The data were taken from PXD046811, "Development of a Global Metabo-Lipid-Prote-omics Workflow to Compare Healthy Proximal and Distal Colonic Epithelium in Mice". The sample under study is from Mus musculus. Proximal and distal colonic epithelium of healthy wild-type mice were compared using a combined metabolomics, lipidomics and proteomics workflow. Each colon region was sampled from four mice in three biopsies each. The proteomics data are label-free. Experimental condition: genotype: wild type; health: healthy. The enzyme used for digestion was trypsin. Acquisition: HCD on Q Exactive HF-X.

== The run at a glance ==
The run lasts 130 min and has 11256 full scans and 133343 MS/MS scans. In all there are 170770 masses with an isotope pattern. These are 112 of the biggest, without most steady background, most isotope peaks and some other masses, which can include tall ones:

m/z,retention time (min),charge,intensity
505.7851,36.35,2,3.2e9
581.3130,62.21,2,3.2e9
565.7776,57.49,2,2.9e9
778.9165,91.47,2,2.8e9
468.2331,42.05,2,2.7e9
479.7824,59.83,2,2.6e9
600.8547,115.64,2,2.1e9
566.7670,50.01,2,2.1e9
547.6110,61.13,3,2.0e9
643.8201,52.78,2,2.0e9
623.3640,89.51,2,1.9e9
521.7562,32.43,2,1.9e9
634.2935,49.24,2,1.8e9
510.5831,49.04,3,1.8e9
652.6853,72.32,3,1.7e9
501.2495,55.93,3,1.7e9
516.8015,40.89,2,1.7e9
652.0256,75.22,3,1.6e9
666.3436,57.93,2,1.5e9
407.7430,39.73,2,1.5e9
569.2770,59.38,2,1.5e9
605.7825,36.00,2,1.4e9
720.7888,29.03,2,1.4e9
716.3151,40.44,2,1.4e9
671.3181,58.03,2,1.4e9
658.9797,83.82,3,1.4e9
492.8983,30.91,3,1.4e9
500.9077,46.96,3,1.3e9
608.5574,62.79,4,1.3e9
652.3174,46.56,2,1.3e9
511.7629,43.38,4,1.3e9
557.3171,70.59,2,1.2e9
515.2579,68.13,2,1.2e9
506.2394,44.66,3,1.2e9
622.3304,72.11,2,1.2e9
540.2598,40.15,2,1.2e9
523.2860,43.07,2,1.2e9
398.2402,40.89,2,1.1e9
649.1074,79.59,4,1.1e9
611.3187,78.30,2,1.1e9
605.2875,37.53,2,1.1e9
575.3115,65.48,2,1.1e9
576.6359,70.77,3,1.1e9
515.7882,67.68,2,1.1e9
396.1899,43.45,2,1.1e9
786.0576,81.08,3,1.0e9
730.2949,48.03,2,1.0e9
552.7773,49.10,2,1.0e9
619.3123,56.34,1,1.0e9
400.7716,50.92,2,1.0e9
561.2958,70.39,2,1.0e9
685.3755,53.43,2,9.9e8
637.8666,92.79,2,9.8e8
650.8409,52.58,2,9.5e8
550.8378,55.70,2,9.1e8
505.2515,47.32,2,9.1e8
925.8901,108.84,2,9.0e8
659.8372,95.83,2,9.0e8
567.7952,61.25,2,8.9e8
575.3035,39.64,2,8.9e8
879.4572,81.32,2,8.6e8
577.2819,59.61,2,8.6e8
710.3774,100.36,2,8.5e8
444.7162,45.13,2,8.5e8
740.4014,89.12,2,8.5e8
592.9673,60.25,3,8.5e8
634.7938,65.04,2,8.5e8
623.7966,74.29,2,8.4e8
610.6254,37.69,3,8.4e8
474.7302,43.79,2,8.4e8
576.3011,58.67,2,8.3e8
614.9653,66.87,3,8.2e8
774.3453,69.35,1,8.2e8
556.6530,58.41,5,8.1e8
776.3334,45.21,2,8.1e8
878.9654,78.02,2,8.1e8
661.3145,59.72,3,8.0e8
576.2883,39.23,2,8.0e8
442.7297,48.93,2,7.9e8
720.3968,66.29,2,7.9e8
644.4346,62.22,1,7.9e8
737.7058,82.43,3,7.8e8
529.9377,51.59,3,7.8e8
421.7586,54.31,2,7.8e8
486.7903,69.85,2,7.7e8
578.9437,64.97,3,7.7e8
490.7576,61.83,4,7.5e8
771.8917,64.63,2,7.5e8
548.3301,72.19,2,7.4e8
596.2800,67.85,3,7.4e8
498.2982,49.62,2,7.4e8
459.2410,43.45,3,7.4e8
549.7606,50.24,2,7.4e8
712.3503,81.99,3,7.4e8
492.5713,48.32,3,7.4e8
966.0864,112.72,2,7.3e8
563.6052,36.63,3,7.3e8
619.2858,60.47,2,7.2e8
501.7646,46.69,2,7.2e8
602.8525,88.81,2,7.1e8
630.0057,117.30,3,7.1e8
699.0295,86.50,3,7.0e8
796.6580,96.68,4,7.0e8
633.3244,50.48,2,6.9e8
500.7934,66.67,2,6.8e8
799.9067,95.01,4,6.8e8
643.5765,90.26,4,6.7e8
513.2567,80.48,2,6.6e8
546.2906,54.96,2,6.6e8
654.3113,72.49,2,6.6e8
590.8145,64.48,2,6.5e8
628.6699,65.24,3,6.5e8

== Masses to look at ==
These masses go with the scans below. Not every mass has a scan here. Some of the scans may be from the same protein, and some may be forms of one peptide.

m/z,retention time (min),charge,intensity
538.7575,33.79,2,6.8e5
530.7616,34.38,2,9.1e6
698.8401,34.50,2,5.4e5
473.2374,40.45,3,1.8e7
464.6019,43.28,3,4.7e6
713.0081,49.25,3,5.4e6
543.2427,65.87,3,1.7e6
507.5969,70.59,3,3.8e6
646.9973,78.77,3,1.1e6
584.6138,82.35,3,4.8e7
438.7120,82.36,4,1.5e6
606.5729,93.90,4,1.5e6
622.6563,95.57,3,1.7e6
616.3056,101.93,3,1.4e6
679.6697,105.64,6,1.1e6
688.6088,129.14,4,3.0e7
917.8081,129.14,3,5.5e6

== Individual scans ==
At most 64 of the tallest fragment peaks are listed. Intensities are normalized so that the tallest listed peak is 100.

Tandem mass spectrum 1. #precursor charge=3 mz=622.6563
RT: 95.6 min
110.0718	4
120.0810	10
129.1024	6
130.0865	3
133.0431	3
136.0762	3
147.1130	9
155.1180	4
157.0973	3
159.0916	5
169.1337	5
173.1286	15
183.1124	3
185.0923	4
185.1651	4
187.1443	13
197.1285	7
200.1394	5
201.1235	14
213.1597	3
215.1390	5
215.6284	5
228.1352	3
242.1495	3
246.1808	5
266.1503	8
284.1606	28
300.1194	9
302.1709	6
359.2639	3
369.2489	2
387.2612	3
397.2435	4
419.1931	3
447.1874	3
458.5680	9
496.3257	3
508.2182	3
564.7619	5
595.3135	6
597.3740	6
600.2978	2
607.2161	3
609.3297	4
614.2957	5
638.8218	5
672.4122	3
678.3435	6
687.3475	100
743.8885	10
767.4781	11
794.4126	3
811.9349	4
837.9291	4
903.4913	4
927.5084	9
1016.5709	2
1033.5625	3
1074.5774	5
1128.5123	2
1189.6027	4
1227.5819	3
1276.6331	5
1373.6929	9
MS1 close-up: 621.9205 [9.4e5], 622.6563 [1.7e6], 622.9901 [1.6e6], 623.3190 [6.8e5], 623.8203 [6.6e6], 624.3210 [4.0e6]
Fragment matches: -
Assignment: unidentified

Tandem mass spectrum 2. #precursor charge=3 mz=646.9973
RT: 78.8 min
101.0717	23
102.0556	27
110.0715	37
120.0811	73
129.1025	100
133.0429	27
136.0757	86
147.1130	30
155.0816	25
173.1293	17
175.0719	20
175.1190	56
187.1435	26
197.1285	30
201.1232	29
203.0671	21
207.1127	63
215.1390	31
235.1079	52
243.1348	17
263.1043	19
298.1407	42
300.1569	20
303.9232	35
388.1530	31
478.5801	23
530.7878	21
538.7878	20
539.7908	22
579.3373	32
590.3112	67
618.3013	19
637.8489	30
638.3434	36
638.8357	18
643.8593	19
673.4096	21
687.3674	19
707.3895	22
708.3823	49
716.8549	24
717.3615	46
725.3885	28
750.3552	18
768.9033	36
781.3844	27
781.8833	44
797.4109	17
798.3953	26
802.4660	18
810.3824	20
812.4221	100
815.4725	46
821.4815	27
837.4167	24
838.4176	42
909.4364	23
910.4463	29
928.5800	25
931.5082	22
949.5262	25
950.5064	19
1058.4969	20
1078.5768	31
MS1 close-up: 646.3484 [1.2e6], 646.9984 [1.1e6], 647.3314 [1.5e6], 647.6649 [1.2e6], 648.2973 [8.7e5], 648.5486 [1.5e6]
Fragment matches: 812.4221: y14^2; 136.0757: imm Y; 175.1190: y1; 815.4725: y7; 298.1407: b3-H2O; 768.9033: y13^2; 579.3373: y10^2; 725.3885: y12^2; 102.0556: imm E; 101.0717: imm Q; 203.0671: b2; 673.4096: y5; 175.0719: a2; 643.8593: y11^2
Assignment: DSISSYETQIAALKQER (very strong)

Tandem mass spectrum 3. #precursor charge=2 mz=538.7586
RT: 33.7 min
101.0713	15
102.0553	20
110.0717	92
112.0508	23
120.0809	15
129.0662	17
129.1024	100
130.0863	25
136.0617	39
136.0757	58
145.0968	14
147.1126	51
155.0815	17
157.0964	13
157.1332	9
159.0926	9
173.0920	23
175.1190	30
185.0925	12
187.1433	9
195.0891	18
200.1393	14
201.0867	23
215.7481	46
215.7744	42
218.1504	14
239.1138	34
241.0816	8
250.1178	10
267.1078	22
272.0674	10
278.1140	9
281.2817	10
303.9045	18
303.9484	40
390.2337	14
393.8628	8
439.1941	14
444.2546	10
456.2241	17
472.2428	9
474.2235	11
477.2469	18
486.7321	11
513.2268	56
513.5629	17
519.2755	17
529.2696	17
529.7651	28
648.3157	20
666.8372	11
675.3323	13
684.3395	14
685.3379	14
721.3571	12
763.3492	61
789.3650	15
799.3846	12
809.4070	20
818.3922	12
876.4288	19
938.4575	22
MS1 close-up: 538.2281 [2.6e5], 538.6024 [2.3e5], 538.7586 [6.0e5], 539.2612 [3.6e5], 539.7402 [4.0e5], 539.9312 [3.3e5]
Fragment matches: 129.1024: y1-H2O; 763.3492: y7; 147.1126: y1; 130.0863: y1-NH3; 173.0920: a2; 201.0867: b2; 648.3157: y6; 102.0553: a1; 876.4288: y8; 519.2755: y5; 218.1504: y2; 200.1393: y2-H2O; 390.2337: y4
Assignment: EALDEETAAK (very strong)

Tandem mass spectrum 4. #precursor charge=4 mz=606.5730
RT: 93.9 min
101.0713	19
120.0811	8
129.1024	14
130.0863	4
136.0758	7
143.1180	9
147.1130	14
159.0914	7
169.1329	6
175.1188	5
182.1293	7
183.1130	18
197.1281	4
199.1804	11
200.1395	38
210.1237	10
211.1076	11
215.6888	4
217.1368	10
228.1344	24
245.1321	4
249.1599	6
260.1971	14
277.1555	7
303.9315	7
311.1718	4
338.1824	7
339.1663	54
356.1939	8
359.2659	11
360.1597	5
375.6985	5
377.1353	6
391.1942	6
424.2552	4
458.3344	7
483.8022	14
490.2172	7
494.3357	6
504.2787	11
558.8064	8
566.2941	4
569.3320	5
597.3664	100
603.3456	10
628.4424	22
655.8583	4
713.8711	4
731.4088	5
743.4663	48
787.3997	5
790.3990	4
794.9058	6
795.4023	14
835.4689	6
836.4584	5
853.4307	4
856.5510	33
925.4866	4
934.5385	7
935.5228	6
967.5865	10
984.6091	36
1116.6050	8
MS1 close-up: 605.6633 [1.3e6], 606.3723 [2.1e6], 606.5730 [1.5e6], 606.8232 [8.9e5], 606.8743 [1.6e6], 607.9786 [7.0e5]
Fragment matches: 101.0713: imm Q; 504.2787: y4; 603.3456: y5; 120.0811: b2-H2O^2; 391.1942: y3; 175.1188: y1; 375.6985: b6^2; 731.4088: y6; 790.3990: b13^2
Assignment: KQHQLDMEALKQELQVLSER (strong)
Looks chimeric with: QVQIDGLVVLK [z=2] - 147.1130: y1; 228.1344: b2; 260.1971: y2; 356.1939: b3; 359.2659: y3; 458.3344: y4; 628.4424: y6; 743.4663: y7; 856.5510: y8; 984.6091: y9

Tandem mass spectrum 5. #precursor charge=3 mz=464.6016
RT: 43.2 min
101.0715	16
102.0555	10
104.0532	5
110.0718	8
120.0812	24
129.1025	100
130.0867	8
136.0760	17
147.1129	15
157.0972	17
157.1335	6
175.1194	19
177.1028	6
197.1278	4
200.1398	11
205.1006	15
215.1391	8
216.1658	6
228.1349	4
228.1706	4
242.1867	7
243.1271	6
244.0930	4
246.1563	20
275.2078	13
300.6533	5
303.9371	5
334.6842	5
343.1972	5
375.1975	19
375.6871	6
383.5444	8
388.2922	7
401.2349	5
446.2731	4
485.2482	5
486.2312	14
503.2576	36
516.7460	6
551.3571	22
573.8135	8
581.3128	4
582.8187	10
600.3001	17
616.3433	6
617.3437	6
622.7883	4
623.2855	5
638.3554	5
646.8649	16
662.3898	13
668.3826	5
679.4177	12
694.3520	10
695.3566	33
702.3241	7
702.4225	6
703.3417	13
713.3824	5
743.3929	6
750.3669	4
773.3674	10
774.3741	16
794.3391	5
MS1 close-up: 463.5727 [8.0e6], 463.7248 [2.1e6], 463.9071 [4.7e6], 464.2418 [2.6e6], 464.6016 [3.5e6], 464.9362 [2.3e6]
Fragment matches: 129.1025: y1-H2O; 551.3571: y4; 600.3001: b5; 136.0760: imm Y; 646.8649: y10^2; 101.0715: imm Q; 147.1129: y1; 662.3898: y5-NH3; 275.2078: y2; 679.4177: y5; 582.8187: y9^2; 102.0555: imm E; 573.8135: y9-H2O^2; 130.0867: y1-NH3; 388.2922: y3; 713.3824: b6; 638.3554: y10-NH3^2; 300.6533: b5^2; 228.1706: b2
Assignment: VKENELQYLKK (very strong)
Looks chimeric with: KLEESDALQEAR [z=3] - 175.1194: y1; 242.1867: b2; 246.1563: y2; 375.1975: y3; 503.2576: y4; 616.3433: y5; 773.3674: b7

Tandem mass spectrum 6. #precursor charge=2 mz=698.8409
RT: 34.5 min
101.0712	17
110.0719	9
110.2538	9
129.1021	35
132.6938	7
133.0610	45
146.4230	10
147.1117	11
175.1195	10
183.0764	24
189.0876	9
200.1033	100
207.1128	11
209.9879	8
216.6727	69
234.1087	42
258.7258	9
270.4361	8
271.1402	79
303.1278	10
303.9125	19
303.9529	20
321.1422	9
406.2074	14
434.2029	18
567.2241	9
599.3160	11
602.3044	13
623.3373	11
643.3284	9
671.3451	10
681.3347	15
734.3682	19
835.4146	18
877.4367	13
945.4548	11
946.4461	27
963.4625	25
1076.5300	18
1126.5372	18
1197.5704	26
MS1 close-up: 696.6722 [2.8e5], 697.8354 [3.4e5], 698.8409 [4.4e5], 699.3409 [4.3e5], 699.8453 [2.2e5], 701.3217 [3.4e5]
Fragment matches: 200.1033: b2; 271.1402: b3; 133.0610: y1; 234.1087: y2; 946.4461: y9-NH3; 1197.5704: y11; 963.4625: b9; 183.0764: b2-NH3; 734.3682: y7; 1126.5372: y10; 1076.5300: b10; 434.2029: b4; 835.4146: y8; 101.0712: imm Q; 406.2074: a4; 303.1278: y3-H2O; 321.1422: y3; 189.0876: int ST
Assignment: AQAYQTGKDISTN (very strong)

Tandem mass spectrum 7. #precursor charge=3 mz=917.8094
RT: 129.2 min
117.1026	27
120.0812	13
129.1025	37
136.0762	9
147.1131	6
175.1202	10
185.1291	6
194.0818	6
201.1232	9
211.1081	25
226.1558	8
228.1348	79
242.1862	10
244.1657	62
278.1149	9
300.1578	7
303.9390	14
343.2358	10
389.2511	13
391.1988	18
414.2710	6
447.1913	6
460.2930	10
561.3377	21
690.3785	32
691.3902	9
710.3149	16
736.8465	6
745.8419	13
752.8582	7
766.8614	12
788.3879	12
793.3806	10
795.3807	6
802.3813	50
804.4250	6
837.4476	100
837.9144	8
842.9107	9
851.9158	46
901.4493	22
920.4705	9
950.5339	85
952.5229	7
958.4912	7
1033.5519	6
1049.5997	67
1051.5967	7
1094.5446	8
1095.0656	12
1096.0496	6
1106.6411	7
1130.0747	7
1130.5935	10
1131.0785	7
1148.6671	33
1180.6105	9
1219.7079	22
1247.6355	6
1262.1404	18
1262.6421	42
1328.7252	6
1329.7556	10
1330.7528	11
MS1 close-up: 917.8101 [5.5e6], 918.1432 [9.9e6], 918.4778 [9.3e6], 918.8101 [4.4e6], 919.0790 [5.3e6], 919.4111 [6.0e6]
Fragment matches: 837.4476: y7; 950.5339: y8; 1049.5997: y9; 802.3813: b14^2; 851.9158: b15^2; 1148.6671: y10; 690.3785: y6; 1219.7079: y11; 901.4493: b16^2; 561.3377: y5; 710.3149: b12^2; 120.0812: imm F; 389.2511: y3; 766.8614: b13^2; 793.3806: b14-H2O^2; 460.2930: y4; 242.1862: b2; 343.2358: a3; 175.1202: y1; 842.9107: b15-H2O^2; 201.1232: int TV; 300.1578: int DLA; 447.1913: int TVMD; 185.1291: int LA; 1096.0496: b19^2
Assignment: IKEDEDDKTVMDLAVVLFETATLR (very strong)

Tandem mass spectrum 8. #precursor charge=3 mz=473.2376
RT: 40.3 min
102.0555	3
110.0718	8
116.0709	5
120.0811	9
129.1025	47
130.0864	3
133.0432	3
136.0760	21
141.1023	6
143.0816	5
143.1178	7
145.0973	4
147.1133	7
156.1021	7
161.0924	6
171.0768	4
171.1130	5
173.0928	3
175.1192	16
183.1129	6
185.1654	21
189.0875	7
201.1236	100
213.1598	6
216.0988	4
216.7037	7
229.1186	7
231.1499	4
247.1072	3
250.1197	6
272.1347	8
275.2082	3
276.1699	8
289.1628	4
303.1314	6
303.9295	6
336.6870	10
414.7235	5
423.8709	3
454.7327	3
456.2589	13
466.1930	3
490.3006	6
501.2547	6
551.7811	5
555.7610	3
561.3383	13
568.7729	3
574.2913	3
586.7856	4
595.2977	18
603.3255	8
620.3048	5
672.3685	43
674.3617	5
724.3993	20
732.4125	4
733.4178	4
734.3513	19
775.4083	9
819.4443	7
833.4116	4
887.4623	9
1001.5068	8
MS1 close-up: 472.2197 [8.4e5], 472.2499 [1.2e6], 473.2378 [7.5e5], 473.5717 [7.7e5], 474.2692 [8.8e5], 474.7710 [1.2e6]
Fragment matches: 201.1236: a2; 129.1025: y1-H2O; 136.0760: imm Y; 724.3993: y6; 595.2977: y10^2; 561.3383: y5; 887.4623: y7; 1001.5068: y8; 229.1186: b2; 147.1133: y1; 490.3006: y4; 501.2547: y8^2; 303.1314: int STN; 551.7811: y9^2; 586.7856: y10-NH3^2; 275.2082: y2; 466.1930: int STNY; 130.0864: y1-NH3
Assignment: DISTNYYASQKK (very strong)

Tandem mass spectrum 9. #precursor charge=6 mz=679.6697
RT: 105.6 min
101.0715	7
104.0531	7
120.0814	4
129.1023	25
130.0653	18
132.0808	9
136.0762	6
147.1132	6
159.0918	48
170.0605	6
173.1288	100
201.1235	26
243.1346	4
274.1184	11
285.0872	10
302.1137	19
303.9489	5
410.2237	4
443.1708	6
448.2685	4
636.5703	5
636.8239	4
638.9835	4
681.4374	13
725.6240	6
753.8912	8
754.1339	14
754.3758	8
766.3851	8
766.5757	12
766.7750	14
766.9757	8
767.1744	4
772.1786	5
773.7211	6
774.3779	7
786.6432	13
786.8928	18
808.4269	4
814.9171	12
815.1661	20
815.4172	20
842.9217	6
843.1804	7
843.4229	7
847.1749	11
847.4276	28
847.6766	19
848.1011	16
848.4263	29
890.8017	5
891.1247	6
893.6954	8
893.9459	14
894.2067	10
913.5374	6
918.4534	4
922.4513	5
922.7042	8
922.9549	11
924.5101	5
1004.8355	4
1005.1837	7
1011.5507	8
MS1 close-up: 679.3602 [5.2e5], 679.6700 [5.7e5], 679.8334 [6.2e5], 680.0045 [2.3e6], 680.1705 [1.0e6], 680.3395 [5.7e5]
Fragment matches: 173.1288: a2; 159.0918: imm W; 201.1235: b2; 129.1023: y1-H2O; 848.1011: y20^3; 922.9549: y15-H2O^2+i; 101.0715: imm Q; 104.0531: imm M; 136.0762: imm Y; 147.1132: y1; 922.4513: y15-H2O^2; 890.8017: y21^3; 1004.8355: y24^3; 410.2237: y6^2; 120.0814: imm F
Assignment: TVWDWELMNDIKPIWQRPSKEVEEDEYKAFYK (weak)

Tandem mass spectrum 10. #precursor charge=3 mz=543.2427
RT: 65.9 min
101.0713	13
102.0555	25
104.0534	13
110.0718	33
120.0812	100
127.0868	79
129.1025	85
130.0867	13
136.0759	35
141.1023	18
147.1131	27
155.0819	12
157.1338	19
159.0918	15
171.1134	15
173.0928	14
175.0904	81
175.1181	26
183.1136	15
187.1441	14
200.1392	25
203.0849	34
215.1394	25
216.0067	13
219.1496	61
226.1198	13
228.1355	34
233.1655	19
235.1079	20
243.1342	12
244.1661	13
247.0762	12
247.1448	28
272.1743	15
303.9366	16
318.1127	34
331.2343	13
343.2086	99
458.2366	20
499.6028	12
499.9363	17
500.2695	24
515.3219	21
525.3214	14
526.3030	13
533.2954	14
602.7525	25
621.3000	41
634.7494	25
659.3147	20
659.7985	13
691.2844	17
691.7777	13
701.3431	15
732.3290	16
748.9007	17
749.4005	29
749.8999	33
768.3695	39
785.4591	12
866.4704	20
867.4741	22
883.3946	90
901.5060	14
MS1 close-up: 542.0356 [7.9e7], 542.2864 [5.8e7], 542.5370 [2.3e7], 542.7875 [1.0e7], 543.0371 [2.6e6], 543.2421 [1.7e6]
Fragment matches: 120.0812: imm F; 129.1025: y1-H2O; 219.1496: a2; 110.0718: imm H; 247.1448: b2; 147.1131: y1; 634.7494: y10^2; 602.7525: y10-CH4SO^2; 104.0534: imm M; 244.1661: y2; 130.0867: y1-NH3
Assignment: VFITDDFHDM[+15.9949]M[+15.9949]PK (strong)

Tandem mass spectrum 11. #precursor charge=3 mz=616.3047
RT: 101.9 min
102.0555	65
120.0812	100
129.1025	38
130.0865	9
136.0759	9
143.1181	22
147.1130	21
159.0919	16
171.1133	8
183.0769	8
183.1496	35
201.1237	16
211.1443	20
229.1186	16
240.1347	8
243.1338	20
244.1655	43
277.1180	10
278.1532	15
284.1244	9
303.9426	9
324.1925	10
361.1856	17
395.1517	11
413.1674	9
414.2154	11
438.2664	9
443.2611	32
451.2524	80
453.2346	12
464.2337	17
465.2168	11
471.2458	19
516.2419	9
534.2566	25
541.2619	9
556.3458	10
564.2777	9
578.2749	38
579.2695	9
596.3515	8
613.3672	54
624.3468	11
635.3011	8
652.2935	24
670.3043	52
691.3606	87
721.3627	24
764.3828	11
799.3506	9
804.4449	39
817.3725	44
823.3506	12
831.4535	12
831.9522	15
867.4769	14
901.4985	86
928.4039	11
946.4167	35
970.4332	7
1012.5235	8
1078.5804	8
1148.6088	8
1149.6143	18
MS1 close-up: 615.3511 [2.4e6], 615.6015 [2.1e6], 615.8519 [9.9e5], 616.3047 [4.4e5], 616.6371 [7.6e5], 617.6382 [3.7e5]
Fragment matches: 120.0812: imm F; 691.3606: y5; 901.4985: y7; 451.2524: y7^2; 102.0555: a1; 670.3043: b6; 817.3725: b7; 804.4449: y6; 578.2749: y4; 129.1025: y1-H2O; 946.4167: b8; 183.1496: int PL-CO; 652.2935: b6-H2O; 147.1130: y1; 211.1443: int PL; 464.2337: y3; 159.0919: imm W; 278.1532: y2; 928.4039: b8-H2O; 624.3468: int PLLNW; 414.2154: int LNW; 764.3828: y12-H2O^2; 277.1180: int FE; 284.1244: b3-H2O; 130.0865: y1-NH3; 541.2619: b5-H2O; 413.1674: b4-H2O; 516.2419: int EKE[-18.0106]F; 1012.5235: y8-H2O; 183.0769: b2-H2O; 240.1347: int KE[-18.0106]
Assignment: EATEKE[-18.0106]FEPLLNWMK (very weak); alternatively EATE[-18.0106]KEFEPLLNWMK (very weak); alternatively EAT[-18.0106]EKEFEPLLNWMK (very weak); alternatively E[-18.0106]ATEKEFEPLLNWMK (very weak)

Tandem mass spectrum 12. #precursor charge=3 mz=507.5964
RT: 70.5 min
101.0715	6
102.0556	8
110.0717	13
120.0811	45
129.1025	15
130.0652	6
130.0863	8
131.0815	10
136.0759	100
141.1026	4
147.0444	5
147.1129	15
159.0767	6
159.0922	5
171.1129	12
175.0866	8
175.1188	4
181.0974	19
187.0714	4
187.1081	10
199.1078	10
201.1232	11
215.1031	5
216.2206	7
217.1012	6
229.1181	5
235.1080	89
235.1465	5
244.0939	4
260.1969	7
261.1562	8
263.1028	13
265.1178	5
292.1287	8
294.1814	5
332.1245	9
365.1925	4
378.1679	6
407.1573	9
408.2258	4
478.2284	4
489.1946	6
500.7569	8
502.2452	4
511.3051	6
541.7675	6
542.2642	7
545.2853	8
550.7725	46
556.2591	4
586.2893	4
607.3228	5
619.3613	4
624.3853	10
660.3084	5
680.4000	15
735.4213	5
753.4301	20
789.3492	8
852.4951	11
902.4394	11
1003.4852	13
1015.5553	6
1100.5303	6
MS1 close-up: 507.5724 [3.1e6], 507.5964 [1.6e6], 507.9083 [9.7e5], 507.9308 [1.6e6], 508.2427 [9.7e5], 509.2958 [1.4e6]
Fragment matches: 136.0759: imm Y; 753.4301: y6; 147.1129: y1; 129.1025: y1-H2O; 110.0717: imm H; 852.4951: y7; 624.3853: y5; 407.1573: b3; 102.0556: imm E; 292.1287: b2; 130.0863: y1-NH3; 260.1969: y2; 378.1679: int DVY; 511.3051: y4; 489.1946: b4-NH3; 1015.5553: y8; 101.0715: imm Q; 735.4213: y6-H2O; 365.1925: int LNH
Assignment: YQDVYVELNHIK (very strong)
Looks chimeric with: DFSAPTLEDHFNK [z=3] - 261.1562: y2; 263.1028: b2; 408.2258: y3; 545.2853: y4; 660.3084: y5; 789.3492: y6; 902.4394: y7; 1003.4852: y8

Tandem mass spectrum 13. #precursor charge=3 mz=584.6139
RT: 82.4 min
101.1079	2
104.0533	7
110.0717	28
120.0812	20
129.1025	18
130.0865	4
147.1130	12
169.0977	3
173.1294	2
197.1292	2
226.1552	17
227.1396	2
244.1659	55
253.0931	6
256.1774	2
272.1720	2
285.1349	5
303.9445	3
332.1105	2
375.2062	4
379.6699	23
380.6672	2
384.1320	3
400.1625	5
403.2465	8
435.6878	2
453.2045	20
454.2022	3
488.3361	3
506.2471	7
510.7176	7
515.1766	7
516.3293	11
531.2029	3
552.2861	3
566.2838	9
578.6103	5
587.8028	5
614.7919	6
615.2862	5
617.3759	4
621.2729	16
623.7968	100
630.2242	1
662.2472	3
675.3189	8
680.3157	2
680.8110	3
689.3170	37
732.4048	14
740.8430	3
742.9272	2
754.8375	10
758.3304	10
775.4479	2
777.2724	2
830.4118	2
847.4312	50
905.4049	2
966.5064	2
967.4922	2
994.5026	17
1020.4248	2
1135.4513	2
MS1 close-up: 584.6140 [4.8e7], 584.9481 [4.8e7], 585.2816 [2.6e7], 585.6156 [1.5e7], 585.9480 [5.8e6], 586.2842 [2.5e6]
Fragment matches: 623.7968: b10^2; 244.1659: y2; 847.4312: b7; 689.3170: b11^2; 110.0717: imm H; 379.6699: y6^2; 453.2045: y7^2; 120.0812: imm F; 129.1025: y1-H2O; 994.5026: b8; 226.1552: y2-H2O; 621.2729: y5; 732.4048: b6; 147.1130: y1; 516.3293: b4; 758.3304: y6; 754.8375: b12^2; 566.2838: b9^2; 403.2465: b3; 515.1766: int HDMM; 506.2471: y4; 104.0533: imm M; 510.7176: y8^2; 614.7919: b10-H2O^2; 253.0931: int HD; 615.2862: b10-NH3^2; 578.6103: p-H2O^3; 285.1349: int FH; 400.1625: int DFH; 375.2062: y3; 130.0865: y1-NH3; 617.3759: b5; 488.3361: a4; 384.1320: int HDM; 680.8110: b11-H2O^2+i; 531.2029: int FHDM; 680.3157: b11-H2O^2; 830.4118: b7-NH3; 101.1079: imm K; 332.1105: int TDD; 1020.4248: y8; 1135.4513: y9; 227.1396: y2-NH3; 966.5064: a8; 905.4049: y7; 256.1774: b2
Assignment: RVFITDDFHDMMPK (very strong)

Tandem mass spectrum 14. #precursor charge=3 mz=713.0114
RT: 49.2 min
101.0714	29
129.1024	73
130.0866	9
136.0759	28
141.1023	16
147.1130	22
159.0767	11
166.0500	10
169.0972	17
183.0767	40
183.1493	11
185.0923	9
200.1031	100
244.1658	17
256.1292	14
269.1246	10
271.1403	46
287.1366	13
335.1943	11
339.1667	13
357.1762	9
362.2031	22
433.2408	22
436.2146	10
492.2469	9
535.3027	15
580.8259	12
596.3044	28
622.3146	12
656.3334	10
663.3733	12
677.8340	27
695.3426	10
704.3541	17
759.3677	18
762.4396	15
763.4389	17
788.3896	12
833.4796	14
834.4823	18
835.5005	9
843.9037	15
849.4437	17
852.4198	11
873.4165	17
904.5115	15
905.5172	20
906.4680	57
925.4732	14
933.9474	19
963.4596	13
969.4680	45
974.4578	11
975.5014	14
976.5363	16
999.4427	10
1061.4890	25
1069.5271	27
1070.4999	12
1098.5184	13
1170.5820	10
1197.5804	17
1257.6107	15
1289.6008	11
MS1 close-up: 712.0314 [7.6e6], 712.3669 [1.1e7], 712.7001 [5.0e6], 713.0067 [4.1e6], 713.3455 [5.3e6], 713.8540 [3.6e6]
Against scan 6, the neutral mass is about 740.35 Da heavier. The peaks in common include scan 6's b2, b3 and b9. Moved by the same mass: scan 6's y1 to 873.4165 (y7 here), y2 to 974.4578 (y8 here), y3 to 1061.4890 (y9 here).
Fragment matches: 200.1031: b2; 129.1024: y1-H2O; 271.1403: b3; 969.4680: y17^2; 183.0767: b2-NH3; 101.0714: imm Q; 136.0759: imm Y; 596.3044: y5; 1061.4890: y9; 362.2031: y3; 147.1130: y1; 433.2408: y4; 933.9474: y16^2; 759.3677: y6; 873.4165: y7; 963.4596: b9; 788.3896: y14^2; 974.4578: y8; 852.4198: y15^2; 1289.6008: y11; 130.0866: y1-NH3
Assignment: AQAYQTGKDISTNYYASQK (very strong)
Looks chimeric with: TGQEYKPGNPSAAAVQTVSTK [z=3] - 159.0767: b2; 287.1366: b3; 335.1943: y3; 762.4396: y7; 904.5115: y9

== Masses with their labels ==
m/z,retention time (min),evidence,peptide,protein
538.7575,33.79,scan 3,EALDEETAAK,Rabep2
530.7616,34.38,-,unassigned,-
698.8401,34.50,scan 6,AQAYQTGKDISTN,Hsp90b1
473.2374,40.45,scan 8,DISTNYYASQKK,Hsp90b1
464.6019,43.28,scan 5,VKENELQYLKK,Triobp
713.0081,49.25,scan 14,AQAYQTGKDISTNYYASQK,Hsp90b1
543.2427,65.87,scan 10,VFITDDFHDM[+15.9949]M[+15.9949]PK,Hsp90b1
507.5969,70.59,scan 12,YQDVYVELNHIK,Triobp
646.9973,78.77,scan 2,DSISSYETQIAALKQER,Rabep2
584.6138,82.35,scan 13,RVFITDDFHDMMPK,Hsp90b1
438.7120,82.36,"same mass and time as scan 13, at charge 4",RVFITDDFHDMMPK,Hsp90b1
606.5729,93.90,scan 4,KQHQLDMEALKQELQVLSER,Triobp
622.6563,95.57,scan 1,unassigned,-
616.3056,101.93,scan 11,EATEKE[-18.0106]FEPLLNWMK (site uncertain),Hsp90b1
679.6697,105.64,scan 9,TVWDWELMNDIKPIWQRPSKEVEEDEYKAFYK (uncertain),"Hsp90b1, if the peptide is right"
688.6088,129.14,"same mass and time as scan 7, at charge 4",IKEDEDDKTVMDLAVVLFETATLR,Hsp90b1
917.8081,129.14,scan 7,IKEDEDDKTVMDLAVVLFETATLR,Hsp90b1

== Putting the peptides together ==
- Scans 2 and 3: 2 peptides of Rab GTPase-binding effector protein 2 (Rabep2, Q91WG2). These scans cover residues 79-95 and 436-445 of its 554 residues.
- Scans 4, 5 and 12: 3 peptides of TRIO and F-actin-binding protein (Triobp, Q99KW3). These scans cover residues 1839-1858, 1938-1948 and 1970-1981 of its 2014 residues.
- Scans 6, 7, 8, 10, 11, 13 and 14: 7 peptides of Endoplasmin (Hsp90b1, P08113). These scans cover residues 415-428, 609-623, 664-683 and 701-724 of its 802 residues. Scan 9 may belong here too.